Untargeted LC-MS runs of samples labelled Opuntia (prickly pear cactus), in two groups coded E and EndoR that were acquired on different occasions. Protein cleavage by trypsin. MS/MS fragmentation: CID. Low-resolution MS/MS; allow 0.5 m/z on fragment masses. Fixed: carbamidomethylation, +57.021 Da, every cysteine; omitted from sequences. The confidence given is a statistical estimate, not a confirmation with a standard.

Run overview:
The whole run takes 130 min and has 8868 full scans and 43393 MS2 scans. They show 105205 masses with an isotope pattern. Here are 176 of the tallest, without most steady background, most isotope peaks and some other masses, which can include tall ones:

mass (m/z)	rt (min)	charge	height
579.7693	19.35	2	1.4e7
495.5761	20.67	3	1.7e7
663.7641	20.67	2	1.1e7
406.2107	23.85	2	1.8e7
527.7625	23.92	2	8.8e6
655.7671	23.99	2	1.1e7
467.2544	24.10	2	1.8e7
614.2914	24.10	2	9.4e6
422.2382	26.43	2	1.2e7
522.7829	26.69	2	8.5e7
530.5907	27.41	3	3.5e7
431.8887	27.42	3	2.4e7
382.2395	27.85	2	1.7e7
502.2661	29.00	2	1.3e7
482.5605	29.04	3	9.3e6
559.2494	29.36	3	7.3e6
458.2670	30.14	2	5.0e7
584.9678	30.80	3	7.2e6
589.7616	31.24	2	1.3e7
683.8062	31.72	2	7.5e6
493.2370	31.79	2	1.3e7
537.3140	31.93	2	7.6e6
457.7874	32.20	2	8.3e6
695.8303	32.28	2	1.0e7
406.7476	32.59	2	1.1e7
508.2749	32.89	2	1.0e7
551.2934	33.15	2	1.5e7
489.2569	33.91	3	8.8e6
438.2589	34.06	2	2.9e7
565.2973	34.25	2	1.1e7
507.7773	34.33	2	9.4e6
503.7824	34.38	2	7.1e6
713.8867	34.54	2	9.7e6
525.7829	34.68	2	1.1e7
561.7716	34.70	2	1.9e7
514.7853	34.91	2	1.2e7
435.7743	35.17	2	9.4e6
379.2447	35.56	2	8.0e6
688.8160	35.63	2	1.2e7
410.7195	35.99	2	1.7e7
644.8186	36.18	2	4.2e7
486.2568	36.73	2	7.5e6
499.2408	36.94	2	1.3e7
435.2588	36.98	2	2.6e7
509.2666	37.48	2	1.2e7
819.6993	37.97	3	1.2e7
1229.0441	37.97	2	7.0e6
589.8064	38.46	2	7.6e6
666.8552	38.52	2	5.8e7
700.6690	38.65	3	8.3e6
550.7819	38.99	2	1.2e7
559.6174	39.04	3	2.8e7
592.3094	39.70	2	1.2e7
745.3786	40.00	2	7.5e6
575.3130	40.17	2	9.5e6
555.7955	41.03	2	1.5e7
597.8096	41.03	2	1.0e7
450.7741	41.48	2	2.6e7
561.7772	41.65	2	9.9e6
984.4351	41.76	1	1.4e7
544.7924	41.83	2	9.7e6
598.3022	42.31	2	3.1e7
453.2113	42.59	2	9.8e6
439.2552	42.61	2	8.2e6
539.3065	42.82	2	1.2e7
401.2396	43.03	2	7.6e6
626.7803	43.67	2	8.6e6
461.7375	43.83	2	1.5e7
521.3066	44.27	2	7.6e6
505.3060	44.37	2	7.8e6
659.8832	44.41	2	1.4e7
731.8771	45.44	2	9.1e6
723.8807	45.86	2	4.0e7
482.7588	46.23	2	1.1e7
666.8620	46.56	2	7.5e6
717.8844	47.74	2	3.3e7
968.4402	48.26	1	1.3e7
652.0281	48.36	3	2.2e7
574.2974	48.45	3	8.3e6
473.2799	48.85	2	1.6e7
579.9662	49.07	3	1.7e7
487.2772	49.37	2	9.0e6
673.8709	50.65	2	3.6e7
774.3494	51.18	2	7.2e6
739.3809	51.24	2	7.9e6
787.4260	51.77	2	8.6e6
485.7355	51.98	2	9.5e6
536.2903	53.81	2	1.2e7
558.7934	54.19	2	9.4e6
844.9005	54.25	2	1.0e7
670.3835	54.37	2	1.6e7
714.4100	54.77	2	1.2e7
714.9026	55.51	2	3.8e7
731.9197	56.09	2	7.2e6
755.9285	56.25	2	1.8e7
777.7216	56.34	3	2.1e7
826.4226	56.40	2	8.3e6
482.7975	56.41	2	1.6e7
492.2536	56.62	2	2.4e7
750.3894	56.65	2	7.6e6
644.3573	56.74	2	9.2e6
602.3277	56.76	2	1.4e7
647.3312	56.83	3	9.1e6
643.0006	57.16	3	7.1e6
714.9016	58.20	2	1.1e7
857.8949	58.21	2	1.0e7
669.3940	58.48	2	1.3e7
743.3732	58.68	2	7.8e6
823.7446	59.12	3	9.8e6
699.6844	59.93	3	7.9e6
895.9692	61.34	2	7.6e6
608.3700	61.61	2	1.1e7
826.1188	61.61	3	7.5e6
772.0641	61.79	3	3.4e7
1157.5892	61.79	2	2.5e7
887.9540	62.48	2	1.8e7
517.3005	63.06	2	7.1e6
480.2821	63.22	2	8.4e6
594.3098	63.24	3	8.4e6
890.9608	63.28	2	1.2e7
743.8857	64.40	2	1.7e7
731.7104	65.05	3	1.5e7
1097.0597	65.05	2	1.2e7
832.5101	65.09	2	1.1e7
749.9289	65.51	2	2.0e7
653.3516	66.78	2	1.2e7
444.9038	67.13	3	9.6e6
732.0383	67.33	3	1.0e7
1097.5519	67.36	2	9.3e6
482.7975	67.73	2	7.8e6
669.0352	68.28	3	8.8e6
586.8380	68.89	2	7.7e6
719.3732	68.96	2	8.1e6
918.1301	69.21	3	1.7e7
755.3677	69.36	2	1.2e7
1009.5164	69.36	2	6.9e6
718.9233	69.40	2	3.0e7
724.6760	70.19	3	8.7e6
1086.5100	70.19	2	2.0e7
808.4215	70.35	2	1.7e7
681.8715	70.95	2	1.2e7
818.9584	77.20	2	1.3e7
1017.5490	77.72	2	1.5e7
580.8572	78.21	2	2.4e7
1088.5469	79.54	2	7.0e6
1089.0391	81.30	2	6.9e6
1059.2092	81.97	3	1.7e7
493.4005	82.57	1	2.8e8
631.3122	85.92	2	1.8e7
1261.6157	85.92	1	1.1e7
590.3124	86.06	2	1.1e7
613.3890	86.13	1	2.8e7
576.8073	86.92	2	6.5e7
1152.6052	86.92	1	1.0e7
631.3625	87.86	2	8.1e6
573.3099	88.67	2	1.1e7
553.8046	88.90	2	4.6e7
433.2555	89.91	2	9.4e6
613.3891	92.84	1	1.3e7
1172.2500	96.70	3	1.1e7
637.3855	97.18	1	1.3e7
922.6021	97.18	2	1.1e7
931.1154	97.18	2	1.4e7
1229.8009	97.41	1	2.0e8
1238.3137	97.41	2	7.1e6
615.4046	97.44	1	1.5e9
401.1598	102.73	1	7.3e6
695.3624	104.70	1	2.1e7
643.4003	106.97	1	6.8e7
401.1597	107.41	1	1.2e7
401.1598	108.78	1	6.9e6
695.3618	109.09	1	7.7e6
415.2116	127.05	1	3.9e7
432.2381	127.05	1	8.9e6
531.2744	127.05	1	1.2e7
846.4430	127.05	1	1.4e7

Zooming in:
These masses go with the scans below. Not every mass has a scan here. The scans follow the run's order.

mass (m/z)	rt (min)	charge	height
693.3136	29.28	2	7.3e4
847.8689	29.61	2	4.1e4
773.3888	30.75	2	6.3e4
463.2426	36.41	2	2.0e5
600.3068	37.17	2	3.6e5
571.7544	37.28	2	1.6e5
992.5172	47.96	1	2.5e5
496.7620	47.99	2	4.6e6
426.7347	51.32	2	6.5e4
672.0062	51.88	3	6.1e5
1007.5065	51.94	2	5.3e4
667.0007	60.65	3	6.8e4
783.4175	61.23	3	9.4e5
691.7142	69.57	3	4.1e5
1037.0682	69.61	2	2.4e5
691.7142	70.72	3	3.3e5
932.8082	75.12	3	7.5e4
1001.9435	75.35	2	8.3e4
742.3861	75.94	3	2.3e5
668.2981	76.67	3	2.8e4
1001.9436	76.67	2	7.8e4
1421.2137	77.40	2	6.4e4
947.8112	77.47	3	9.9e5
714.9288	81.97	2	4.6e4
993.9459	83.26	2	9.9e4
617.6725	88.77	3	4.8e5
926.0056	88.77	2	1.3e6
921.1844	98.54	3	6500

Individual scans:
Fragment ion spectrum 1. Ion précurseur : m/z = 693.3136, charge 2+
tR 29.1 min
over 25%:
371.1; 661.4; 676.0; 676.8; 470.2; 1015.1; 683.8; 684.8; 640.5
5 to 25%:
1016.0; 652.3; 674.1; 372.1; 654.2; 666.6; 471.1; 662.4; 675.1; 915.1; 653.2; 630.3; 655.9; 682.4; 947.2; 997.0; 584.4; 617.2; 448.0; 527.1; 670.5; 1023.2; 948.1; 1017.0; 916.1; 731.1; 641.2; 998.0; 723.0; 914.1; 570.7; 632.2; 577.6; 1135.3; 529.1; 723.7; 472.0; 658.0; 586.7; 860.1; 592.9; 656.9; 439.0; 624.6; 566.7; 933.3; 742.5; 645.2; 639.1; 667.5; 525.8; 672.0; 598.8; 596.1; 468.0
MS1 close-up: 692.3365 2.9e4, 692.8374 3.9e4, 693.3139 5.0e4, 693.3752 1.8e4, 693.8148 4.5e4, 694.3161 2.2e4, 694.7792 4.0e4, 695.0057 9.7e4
Matches: {"M(+15.99)AGYSEGM(+15.99)GVPVR": "99%"}
Assigned peaks: y3 371.1; y3 13C 372.1; b4 439.0; y4 470.2; b5 525.8; y5 527.1; y6 674.1; y7 731.1; y8 860.1; y9 947.2; b10 1015.1; b10 13C 1016.0

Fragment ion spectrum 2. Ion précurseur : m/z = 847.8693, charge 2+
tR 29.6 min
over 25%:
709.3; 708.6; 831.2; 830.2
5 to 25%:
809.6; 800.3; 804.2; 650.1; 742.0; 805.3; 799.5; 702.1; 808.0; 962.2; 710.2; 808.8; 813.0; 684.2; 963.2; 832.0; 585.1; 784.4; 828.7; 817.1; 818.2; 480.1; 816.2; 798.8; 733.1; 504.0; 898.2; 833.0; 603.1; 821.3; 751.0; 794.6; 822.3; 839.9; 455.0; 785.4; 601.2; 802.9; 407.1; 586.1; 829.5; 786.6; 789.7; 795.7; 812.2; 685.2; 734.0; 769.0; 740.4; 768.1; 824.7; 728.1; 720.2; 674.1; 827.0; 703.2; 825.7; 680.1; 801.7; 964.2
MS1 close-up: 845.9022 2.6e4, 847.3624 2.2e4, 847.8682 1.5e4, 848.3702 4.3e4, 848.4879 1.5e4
Matches: {"YDPQNDPNATGDPYK": "98%"}
Assigned peaks: y3 407.1; b5-17 601.2; y13(2+) 709.3; b6 733.1; b7 830.2

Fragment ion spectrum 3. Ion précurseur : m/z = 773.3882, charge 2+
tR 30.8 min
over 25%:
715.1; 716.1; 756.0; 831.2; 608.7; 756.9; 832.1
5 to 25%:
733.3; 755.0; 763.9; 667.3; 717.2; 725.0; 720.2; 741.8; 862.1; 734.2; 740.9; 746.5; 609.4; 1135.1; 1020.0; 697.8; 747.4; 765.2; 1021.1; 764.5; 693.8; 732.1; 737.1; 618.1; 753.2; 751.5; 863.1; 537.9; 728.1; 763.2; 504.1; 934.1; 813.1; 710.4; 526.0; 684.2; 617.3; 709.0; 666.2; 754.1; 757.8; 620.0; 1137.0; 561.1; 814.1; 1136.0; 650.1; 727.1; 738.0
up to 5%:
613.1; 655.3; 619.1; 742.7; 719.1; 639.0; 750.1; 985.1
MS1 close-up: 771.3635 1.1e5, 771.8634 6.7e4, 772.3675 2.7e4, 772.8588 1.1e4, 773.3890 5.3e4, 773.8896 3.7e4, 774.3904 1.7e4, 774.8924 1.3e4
Matches: {"IVVVDSAM(+15.99)PGGGSGQR": "99%"}
Assigned peaks: y5 504.1; y6 561.1; y13-18(2+) 608.7; b6 613.1; y7 618.1; b7-18 666.2; y14(2+) 667.3; b7 684.2; y8 715.1; y8 13C 716.1; b8-18 813.1; b8 831.2; b8 13C 832.1; y9 862.1; y9 13C 863.1; y12 1135.1; y12 13C 1136.0

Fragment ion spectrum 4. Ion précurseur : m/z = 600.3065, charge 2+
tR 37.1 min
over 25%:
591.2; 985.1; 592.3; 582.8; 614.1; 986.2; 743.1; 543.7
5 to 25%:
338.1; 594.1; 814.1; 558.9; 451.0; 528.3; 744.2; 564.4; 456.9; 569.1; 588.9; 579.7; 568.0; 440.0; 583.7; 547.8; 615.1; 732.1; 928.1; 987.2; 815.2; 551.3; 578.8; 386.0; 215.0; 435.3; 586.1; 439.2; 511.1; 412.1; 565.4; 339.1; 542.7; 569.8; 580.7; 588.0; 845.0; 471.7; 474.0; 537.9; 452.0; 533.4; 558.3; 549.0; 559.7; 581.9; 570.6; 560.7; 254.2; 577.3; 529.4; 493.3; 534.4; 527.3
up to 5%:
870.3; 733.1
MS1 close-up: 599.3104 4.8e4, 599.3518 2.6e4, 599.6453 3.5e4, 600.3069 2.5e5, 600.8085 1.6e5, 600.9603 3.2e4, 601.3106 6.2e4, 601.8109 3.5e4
Matches: {"LTGNAEYLYR": "99%"}
Assigned peaks: b2 215.0; b4 386.0; b5-17 440.0; y3 451.0; y3 13C 452.0; b5 456.9; y9(2+) 543.7; b6-18 568.0; b6-17 569.1; b6 586.1; precursor-18(2+) 591.2; y4 614.1; y4 13C 615.1; b7-17 732.1; b7-17 13C 733.1; y5 743.1; y5 13C 744.2; y6 814.1; y6 13C 815.2; y7 928.1; y8 985.1; y8 13C 986.2

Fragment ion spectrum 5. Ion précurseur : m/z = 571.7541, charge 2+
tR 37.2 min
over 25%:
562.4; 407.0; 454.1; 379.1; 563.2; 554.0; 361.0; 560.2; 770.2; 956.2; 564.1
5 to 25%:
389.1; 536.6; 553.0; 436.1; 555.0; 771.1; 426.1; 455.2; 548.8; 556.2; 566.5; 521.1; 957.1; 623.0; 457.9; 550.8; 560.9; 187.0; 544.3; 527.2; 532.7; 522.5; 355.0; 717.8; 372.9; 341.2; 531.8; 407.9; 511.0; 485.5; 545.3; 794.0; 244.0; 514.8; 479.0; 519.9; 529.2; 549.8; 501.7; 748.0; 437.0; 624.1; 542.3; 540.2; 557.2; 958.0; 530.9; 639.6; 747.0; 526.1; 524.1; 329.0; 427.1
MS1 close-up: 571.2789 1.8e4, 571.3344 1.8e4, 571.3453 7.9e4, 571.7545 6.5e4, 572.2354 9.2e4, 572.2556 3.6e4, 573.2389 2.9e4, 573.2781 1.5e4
Matches: not identified

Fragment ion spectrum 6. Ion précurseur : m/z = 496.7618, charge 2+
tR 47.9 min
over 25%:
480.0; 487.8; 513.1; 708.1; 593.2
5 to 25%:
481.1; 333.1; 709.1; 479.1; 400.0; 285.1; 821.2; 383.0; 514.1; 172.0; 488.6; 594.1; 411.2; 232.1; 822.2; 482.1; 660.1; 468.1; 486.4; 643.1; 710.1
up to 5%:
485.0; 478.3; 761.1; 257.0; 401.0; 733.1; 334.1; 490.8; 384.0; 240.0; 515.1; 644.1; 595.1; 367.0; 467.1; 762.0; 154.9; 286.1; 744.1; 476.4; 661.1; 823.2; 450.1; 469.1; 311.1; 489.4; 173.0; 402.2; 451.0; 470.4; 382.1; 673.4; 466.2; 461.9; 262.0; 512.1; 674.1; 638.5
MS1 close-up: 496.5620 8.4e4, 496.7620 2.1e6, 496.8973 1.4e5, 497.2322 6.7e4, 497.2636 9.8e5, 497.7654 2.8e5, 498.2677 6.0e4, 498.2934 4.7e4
Matches: {"GNLDIFTGR": "99%"}
Assigned peaks: b2-17 154.9; b2 172.0; y2 232.1; a3 257.0; b3 285.1; y3 333.1; b4-17 383.0; b4-17 13C 384.0; b4 400.0; b4 13C 401.0; y7(2+) 411.2; y8(2+) 468.1; y4 480.0; y4 13C 481.1; precursor-18(2+) 487.8; b5 513.1; b5 13C 514.1; y5 593.2; y5 13C 594.1; b6-17 643.1; b6-17 13C 644.1; b6 660.1; b6 13C 661.1; y6 708.1; y6 13C 709.1; y7 821.2; y7 13C 822.2

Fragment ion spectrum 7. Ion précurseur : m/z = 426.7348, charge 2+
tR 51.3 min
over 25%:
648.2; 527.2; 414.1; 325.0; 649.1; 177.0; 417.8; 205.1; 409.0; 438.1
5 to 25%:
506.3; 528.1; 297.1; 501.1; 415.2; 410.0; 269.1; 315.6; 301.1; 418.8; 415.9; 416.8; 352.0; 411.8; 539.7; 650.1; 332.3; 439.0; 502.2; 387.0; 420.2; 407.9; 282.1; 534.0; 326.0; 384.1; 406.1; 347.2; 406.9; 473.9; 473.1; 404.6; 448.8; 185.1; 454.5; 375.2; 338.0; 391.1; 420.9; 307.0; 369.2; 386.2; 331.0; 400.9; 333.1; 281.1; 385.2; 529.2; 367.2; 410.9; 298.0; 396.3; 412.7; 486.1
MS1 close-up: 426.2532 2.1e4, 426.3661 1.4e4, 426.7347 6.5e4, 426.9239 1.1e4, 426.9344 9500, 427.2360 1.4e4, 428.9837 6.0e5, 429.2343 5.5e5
Matches: {"GFFSLGPK": "90%"}
Assigned peaks: a2 177.0; b2 205.1; y3 301.1; y6(2+) 325.0; b3 352.0; y4 414.1; y4 13C 415.2; precursor-18(2+) 417.8; y5 501.1; y6 648.2; y6 13C 649.1

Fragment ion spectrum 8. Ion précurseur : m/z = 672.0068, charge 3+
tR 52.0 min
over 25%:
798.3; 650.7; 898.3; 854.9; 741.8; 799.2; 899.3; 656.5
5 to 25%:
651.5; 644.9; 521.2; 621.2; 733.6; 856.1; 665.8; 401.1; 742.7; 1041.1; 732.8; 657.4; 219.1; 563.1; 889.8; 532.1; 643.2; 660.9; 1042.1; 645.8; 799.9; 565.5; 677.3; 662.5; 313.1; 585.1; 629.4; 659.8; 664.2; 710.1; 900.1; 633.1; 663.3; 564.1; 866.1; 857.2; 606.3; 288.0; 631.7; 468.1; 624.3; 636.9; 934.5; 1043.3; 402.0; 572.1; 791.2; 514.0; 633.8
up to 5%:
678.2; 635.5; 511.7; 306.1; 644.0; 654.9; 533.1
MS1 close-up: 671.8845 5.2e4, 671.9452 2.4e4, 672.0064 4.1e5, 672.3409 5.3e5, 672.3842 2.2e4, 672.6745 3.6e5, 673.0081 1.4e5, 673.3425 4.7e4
Matches: {"M(+15.99)ASILEPSKPSFFPAM(+15.99)TK": "99%"}
Assigned peaks: b2 219.1; b3-18 288.0; b3 306.1; b4-18 401.1; b4-18 13C 402.0; y9(2+) 521.2; b5 532.1; b5 13C 533.1; y5 563.1; y5 13C 564.1; y10(2+) 585.1; b6-18 643.2; b6-18 13C 644.0; precursor-18(3+) 665.8; y12(2+) 677.3; y6 710.1; y13-18(2+) 732.8; y13(2+) 741.8; y14(2+) 798.3; y15(2+) 854.9; y16(2+) 898.3

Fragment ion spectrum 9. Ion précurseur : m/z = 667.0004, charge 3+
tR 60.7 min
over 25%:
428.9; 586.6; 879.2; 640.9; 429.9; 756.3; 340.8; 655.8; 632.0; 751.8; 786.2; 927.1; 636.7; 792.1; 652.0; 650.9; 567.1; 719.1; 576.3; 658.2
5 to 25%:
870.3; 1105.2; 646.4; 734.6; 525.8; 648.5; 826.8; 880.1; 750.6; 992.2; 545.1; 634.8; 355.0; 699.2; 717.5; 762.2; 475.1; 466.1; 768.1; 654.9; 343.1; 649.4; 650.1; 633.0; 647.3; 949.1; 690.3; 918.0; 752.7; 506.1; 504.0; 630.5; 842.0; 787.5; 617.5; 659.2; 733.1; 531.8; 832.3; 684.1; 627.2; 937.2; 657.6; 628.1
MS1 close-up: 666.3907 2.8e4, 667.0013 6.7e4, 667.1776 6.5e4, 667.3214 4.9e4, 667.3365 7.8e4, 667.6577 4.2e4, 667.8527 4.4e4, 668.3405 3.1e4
Matches: {"SHEILEEVITESDEGALK": "90%"}
Assigned peaks: y9(2+) 475.1; b9(2+) 525.8; y10(2+) 531.8; b10(2+) 576.3; b11(2+) 640.9; b13-18(2+) 733.1; b16(2+) 870.3; b17(2+) 927.1

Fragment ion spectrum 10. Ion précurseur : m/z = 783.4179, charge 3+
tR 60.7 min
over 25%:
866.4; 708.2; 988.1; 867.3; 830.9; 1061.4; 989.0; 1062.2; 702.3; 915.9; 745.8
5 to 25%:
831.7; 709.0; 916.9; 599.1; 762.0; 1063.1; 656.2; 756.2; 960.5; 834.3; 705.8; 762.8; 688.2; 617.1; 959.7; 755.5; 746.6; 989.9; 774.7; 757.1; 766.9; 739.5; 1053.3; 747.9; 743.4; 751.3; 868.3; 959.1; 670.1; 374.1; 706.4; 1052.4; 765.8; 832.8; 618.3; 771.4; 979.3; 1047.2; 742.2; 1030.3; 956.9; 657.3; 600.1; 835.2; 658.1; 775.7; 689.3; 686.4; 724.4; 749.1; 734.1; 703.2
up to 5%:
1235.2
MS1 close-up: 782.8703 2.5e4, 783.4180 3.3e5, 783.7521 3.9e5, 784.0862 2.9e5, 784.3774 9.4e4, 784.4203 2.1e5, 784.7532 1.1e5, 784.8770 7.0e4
Matches: {"ILM(+15.99)GSVASYVM(+15.99)SNAHVPVTIVK": "99%"}
Assigned peaks: b3 374.1; b6-18 599.1; b6-18 13C 600.1; b6 617.1; y6 or y12(2+) 656.2; b7 688.2; b7 13C 689.3; y13(2+) 705.8; y20(3+) 708.2; y21(3+) 745.8; y7 755.5; y15(2+) 830.9; y16(2+) 866.4; y17(2+) 915.9; y18(2+) 959.7; y19(2+) 988.1; y20(2+) 1061.4

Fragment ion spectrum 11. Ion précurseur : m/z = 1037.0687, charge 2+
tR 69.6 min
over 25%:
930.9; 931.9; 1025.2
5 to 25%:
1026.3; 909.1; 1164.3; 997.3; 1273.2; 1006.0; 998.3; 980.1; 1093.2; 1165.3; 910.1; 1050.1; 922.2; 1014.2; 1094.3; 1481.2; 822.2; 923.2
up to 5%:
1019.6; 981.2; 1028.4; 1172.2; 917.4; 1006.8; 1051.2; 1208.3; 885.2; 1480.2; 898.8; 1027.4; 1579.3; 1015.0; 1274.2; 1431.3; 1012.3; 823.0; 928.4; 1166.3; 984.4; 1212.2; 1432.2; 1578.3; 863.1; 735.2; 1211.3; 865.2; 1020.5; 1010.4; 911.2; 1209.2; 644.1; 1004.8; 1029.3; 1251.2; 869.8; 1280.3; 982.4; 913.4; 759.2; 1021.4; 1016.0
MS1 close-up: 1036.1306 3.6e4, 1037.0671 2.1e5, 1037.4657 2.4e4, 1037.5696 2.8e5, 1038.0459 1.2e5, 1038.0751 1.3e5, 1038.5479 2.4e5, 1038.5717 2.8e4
Matches: {"VIPGLLGGSADLASSNM(+15.99)TLLK": "90%"}
Assigned peaks: y6 735.2; y7 822.2; y7 13C 823.0; b10 865.2; y8 909.1; y8 13C 910.1; y19(2+) 930.9; b13 1164.3; b13 13C 1165.3; y11 1208.3; y11 13C 1209.2; b14 1251.2

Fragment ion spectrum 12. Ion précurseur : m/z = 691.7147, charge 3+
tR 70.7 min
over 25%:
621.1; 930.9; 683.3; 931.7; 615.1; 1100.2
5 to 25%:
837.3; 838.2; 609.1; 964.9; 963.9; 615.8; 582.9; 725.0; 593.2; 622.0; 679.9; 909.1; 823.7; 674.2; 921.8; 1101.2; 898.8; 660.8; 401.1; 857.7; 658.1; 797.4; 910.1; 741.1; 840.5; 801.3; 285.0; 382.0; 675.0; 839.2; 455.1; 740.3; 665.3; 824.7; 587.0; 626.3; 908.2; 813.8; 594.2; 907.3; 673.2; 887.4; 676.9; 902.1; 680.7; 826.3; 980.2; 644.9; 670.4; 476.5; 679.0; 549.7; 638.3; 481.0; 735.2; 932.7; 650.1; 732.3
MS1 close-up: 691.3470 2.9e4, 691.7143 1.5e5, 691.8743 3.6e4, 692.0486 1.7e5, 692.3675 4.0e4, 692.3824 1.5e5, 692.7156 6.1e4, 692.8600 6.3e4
Matches: {"VIPGLLGGSADLASSNM(+15.99)TLLK": "40%", "VLPGLLGGSADLASSNM(+15.99)TLLK": "40%"}
Leucine and isoleucine cannot be told apart here.
Assigned peaks under the best match: y8(2+) 455.1; b13(2+) 582.9; b6 593.2; y5 621.1; y5 13C 622.0; b14(2+) 626.3; b7 650.1; b15-18(2+) 660.8; y6 735.2; y15(2+) 741.1; y16(2+) 797.4; b19(2+) 907.3; y8 909.1; y19(2+) 930.9; b20(2+) 963.9

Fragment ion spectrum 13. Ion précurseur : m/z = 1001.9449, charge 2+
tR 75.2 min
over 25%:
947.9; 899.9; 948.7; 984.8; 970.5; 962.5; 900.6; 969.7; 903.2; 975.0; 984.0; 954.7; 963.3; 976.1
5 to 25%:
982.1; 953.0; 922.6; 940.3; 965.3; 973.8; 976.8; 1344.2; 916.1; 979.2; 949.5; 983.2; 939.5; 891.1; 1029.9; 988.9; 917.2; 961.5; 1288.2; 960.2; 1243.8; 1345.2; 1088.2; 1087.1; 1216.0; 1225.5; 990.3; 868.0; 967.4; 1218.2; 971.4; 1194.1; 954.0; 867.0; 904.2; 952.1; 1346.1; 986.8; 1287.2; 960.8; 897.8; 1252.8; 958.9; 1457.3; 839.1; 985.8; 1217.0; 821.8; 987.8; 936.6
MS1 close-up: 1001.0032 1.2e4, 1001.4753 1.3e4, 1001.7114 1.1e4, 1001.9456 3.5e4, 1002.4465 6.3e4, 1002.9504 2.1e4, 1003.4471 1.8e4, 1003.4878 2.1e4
Matches: {"GFPDELGAEAM(+15.99)M(+15.99)FEALDK": "90%"}
Assigned peaks: y16(2+) 899.9

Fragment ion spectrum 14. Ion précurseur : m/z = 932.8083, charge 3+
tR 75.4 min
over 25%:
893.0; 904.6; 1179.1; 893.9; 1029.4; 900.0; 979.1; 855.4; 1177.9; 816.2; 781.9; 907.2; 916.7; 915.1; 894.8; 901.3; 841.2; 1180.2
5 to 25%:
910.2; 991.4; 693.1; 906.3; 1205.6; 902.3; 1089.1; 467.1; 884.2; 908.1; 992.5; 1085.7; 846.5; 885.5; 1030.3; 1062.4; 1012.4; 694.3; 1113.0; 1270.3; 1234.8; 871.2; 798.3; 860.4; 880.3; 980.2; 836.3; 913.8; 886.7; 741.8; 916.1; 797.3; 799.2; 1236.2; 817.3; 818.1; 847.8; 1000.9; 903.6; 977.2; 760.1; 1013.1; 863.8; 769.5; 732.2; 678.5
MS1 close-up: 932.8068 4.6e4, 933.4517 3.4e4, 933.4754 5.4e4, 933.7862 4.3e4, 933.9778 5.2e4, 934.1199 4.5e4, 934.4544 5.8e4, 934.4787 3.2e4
Matches: {"WAAINAIGQLSTDLGPDLQTQYHQR": "50%"}
Assigned peaks: b8 797.3; y14(2+) 836.3; y15(2+) 880.3; y18(2+) 1029.4; y19(2+) 1085.7; y21(2+) 1177.9; b22(2+) 1179.1; y22(2+) 1234.8; y23(2+) 1270.3

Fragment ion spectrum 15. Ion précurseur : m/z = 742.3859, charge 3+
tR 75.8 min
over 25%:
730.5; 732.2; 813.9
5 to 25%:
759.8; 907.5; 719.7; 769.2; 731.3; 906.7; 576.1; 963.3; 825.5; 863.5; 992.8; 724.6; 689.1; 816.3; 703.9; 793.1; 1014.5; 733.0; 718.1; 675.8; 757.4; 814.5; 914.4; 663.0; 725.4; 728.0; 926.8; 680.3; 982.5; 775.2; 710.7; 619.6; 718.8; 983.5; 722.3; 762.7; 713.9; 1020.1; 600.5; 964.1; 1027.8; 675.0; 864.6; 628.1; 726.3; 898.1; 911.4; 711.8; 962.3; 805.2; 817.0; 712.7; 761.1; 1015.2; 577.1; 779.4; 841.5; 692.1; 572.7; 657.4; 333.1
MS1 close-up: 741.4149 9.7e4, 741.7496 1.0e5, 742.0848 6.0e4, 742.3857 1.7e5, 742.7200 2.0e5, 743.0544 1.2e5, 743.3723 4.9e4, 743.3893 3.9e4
Matches: {"GELLSVLAELGHESTLNEASR": "99%"}
Assigned peaks: y3 333.1; y5 or y16(3+) 576.1; y12(2+) 657.4; b14(2+) 718.8; y14(2+) 757.4; b15-18(2+) 759.8; b15(2+) 769.2; y15(2+) 813.9; b16(2+) 825.5; y16(2+) 863.5; b19(2+) 982.5; y19(2+) 1020.1

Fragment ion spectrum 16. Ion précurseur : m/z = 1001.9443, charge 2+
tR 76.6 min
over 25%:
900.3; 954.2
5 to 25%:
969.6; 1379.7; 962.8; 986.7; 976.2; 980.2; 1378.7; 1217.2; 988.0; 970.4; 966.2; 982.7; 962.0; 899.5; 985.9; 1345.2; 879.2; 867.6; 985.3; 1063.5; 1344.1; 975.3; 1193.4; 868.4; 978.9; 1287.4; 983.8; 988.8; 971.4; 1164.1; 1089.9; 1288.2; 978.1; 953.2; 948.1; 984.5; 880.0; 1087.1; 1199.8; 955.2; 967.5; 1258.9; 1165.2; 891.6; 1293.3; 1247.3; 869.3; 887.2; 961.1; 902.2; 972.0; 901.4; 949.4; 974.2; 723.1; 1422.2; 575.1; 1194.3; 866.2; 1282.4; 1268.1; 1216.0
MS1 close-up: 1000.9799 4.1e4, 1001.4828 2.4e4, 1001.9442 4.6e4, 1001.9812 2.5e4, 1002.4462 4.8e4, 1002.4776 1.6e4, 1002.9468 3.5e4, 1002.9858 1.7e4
Matches: {"GFPDELGAEAM(+15.99)M(+15.99)FEALDK": "90%"}
Assigned peaks: y5 575.1; y16(2+) 900.3; y11 1287.4

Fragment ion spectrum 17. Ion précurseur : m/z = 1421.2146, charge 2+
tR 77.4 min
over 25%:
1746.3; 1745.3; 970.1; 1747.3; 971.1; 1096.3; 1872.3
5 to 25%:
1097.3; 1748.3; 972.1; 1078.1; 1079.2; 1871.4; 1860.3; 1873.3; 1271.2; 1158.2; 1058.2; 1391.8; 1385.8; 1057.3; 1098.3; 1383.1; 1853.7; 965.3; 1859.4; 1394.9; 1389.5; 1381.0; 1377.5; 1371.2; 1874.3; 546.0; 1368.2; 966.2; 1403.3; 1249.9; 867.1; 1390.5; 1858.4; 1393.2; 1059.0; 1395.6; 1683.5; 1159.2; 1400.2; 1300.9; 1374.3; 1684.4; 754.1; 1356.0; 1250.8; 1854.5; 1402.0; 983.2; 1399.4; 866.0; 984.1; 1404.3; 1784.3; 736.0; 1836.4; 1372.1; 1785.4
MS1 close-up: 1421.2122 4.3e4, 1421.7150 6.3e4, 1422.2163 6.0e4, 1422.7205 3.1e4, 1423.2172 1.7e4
Matches: {"IQTPTDDIVIPYDVLTSPPDDAAQTR": "90%"}
Assigned peaks: y5 546.0; b7-17 754.1; b8-18 866.0; b8-17 867.1; b9-18 965.3; y9 970.1; y9 13C 971.1; b9 983.2; y10 1057.3; b10-18 1078.1; b10 1096.3; b10 13C 1097.3; y11 1158.2; y11 13C 1159.2; y23(2+) 1249.9; y12 1271.2; b15 1683.5; b15 13C 1684.4; b17-18 1853.7; y17 1858.4; y17 13C 1859.4

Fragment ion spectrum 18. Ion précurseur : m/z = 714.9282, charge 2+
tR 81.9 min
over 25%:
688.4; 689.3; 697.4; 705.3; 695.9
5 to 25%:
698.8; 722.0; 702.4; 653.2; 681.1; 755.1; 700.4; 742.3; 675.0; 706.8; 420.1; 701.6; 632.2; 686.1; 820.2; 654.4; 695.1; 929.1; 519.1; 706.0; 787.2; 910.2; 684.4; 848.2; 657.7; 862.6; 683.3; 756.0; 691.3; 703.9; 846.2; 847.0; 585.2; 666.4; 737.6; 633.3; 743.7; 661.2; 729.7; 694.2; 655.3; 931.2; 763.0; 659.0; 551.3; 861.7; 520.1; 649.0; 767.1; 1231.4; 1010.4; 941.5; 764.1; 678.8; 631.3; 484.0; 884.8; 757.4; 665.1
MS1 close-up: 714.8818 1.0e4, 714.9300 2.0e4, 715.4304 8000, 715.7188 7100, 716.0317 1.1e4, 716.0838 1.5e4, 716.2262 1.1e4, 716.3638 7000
Matches: {"VVGDLVTLLVLCK": "90%"}
Assigned peaks: y3 420.1; b5 484.0; y4 519.1; y5 632.2; b7 684.4; precursor-18(2+) 706.0; y7 846.2

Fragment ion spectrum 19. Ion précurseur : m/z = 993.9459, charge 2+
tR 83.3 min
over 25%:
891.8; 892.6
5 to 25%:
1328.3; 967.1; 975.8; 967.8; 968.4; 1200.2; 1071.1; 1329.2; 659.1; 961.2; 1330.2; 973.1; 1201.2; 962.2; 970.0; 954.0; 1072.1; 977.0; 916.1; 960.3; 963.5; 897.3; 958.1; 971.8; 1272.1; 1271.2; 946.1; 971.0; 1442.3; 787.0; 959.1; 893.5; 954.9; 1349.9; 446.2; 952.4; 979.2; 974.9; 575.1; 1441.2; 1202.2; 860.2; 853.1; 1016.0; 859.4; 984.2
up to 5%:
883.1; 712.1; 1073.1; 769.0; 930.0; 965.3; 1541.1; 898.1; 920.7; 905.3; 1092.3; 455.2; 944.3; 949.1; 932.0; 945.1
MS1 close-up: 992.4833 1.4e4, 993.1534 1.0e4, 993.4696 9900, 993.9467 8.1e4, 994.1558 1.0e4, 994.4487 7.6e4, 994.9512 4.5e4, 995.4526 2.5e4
Relative to scan 16, this peptide measures about 16.00 Da lighter. The peaks in common include that scan's y5. Shifted by that mass, divided by the ion's charge: scan 16's y11 to 1271.2, y16(2+) to 891.8.
Matches: {"GFPDELGAEAM(+15.99)MFEALDK": "80%", "GFPDELGAEAMM(+15.99)FEALDK": "20%"}
The fragments leave the site open.
Assigned peaks under the best match: y4 446.2; y5 575.1; b6 659.1; b8-18 769.0; b8 787.0; y7 853.1; y16(2+) 891.8; b9 916.1; y17(2+) 965.3; y9 1071.1; y9 13C 1072.1; y10 1200.2; y10 13C 1201.2; y11 1271.2; y12 1328.3; y12 13C 1329.2

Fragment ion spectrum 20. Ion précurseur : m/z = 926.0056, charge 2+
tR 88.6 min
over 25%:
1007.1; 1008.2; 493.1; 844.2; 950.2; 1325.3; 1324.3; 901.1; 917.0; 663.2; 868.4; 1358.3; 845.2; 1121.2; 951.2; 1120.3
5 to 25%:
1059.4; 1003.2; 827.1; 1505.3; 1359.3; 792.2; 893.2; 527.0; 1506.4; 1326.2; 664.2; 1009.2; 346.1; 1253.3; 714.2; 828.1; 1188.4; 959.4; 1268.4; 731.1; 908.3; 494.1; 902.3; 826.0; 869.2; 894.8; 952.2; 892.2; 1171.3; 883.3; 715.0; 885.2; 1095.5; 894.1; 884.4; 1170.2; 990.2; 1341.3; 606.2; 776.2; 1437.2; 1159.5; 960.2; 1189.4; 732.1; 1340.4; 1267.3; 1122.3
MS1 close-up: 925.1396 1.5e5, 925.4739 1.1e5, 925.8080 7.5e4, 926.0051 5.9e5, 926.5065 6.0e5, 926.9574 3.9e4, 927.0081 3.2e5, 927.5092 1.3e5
Matches: {"SNVLLGFLGGTEGLFAQK": "99%"}
Assigned peaks: y3 346.1; y4 493.1; y4 13C 494.1; b5 527.0; y5 606.2; y6 663.2; y6 13C 664.2; b7-17 714.2; b7 731.1; y7 792.2; b8-17 827.1; b8-17 13C 828.1; b8 844.2; b8 13C 845.2; b9-18 883.3; y8 893.2; y8 13C 894.1; b9 901.1; precursor-18(2+) 917.0; y9 950.2; y9 13C 951.2; y10-17 990.2; y10 1007.1; y10 13C 1008.2; b11 1059.4; y11 1120.3; b12-18 1170.2; b12-17 1171.3; b12 1188.4; b12 13C 1189.4; y12 1267.3; y13 1324.3; b14-18 1340.4; b14 1358.3; b14 13C 1359.3; b15 1505.3; b15 13C 1506.4

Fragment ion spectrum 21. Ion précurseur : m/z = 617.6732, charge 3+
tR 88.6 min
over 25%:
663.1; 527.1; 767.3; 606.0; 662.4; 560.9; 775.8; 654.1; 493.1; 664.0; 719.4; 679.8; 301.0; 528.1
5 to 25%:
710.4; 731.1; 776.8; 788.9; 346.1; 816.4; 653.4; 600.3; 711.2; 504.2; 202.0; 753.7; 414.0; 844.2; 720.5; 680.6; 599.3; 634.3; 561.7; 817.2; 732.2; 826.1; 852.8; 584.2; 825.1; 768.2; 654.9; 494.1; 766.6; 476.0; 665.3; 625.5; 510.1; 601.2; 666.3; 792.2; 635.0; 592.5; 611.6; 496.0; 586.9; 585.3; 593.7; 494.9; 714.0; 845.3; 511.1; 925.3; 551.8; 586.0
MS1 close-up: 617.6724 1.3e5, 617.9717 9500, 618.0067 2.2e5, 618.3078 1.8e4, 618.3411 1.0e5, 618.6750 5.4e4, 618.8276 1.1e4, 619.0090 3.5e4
The same neutral mass as scan 20, at another charge and at about the same time. Recurring here: that scan's b5, b7, b8, y3, y4, y5, y6 and y7.
Matches: {"SNVLLGFLGGTEGLFAQK": "99%"}
Assigned peaks: b2 202.0; b3 301.0; y3 346.1; b4 414.0; y9(2+) or y4-17 476.0; y4 493.1; y4 13C 494.1; y10(2+) 504.2; b5-17 510.1; b5 527.1; y11-18(2+) 551.8; y11(2+) 560.9; b6 584.2; y5 606.0; precursor-18(3+) 611.6; y12(2+) 634.3; y13(2+) 662.4; y6 663.1; y6 13C 664.0; b14(2+) 679.8; y14(2+) 719.4; b7 731.1; b7 13C 732.2; y15(2+) 775.8; b16(2+) 788.9; y7 792.2; a8 or y16-18(2+) 816.4; b8 844.2; b8 13C 845.3; b17(2+) 852.8

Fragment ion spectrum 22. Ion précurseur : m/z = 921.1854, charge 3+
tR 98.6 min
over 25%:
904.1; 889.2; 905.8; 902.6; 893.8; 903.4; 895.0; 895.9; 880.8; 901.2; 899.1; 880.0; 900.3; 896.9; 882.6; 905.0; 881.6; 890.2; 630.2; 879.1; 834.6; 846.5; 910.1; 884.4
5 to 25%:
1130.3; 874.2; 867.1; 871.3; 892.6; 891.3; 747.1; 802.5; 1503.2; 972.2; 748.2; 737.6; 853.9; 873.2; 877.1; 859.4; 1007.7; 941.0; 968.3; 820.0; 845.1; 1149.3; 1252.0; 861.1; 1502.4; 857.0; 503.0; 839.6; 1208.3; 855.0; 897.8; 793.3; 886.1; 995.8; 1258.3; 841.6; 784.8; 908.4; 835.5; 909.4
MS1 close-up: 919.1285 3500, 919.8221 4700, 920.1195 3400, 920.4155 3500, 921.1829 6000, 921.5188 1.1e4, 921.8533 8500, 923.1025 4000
Matches: unassigned

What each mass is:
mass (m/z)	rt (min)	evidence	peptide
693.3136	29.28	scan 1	M(+15.99)AGYSEGM(+15.99)GVPVR
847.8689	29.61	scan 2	YDPQNDPNATGDPYK
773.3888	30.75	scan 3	IVVVDSAM(+15.99)PGGGSGQR
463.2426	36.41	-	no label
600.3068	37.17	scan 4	LTGNAEYLYR
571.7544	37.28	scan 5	no label
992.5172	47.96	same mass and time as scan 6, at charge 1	GNLDIFTGR
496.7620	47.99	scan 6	GNLDIFTGR
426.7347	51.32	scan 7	GFFSLGPK
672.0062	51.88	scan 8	M(+15.99)ASILEPSKPSFFPAM(+15.99)TK
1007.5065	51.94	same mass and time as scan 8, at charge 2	M(+15.99)ASILEPSKPSFFPAM(+15.99)TK
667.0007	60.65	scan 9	SHEILEEVITESDEGALK
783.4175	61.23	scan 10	ILM(+15.99)GSVASYVM(+15.99)SNAHVPVTIVK
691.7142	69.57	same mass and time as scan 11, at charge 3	VIPGLLGGSADLASSNM(+15.99)TLLK
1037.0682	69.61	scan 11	VIPGLLGGSADLASSNM(+15.99)TLLK
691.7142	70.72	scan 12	VIPGLLGGSADLASSNM(+15.99)TLLK (only a guess)
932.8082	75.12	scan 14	WAAINAIGQLSTDLGPDLQTQYHQR (uncertain)
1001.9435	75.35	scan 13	GFPDELGAEAM(+15.99)M(+15.99)FEALDK
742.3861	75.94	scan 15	GELLSVLAELGHESTLNEASR
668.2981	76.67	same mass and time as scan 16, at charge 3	GFPDELGAEAM(+15.99)M(+15.99)FEALDK
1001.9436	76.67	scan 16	GFPDELGAEAM(+15.99)M(+15.99)FEALDK
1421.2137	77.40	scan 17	IQTPTDDIVIPYDVLTSPPDDAAQTR
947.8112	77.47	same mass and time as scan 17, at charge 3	IQTPTDDIVIPYDVLTSPPDDAAQTR
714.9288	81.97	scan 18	VVGDLVTLLVLCK
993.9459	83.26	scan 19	GFPDELGAEAM(+15.99)MFEALDK (site uncertain)
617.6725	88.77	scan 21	SNVLLGFLGGTEGLFAQK
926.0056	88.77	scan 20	SNVLLGFLGGTEGLFAQK
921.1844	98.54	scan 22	no label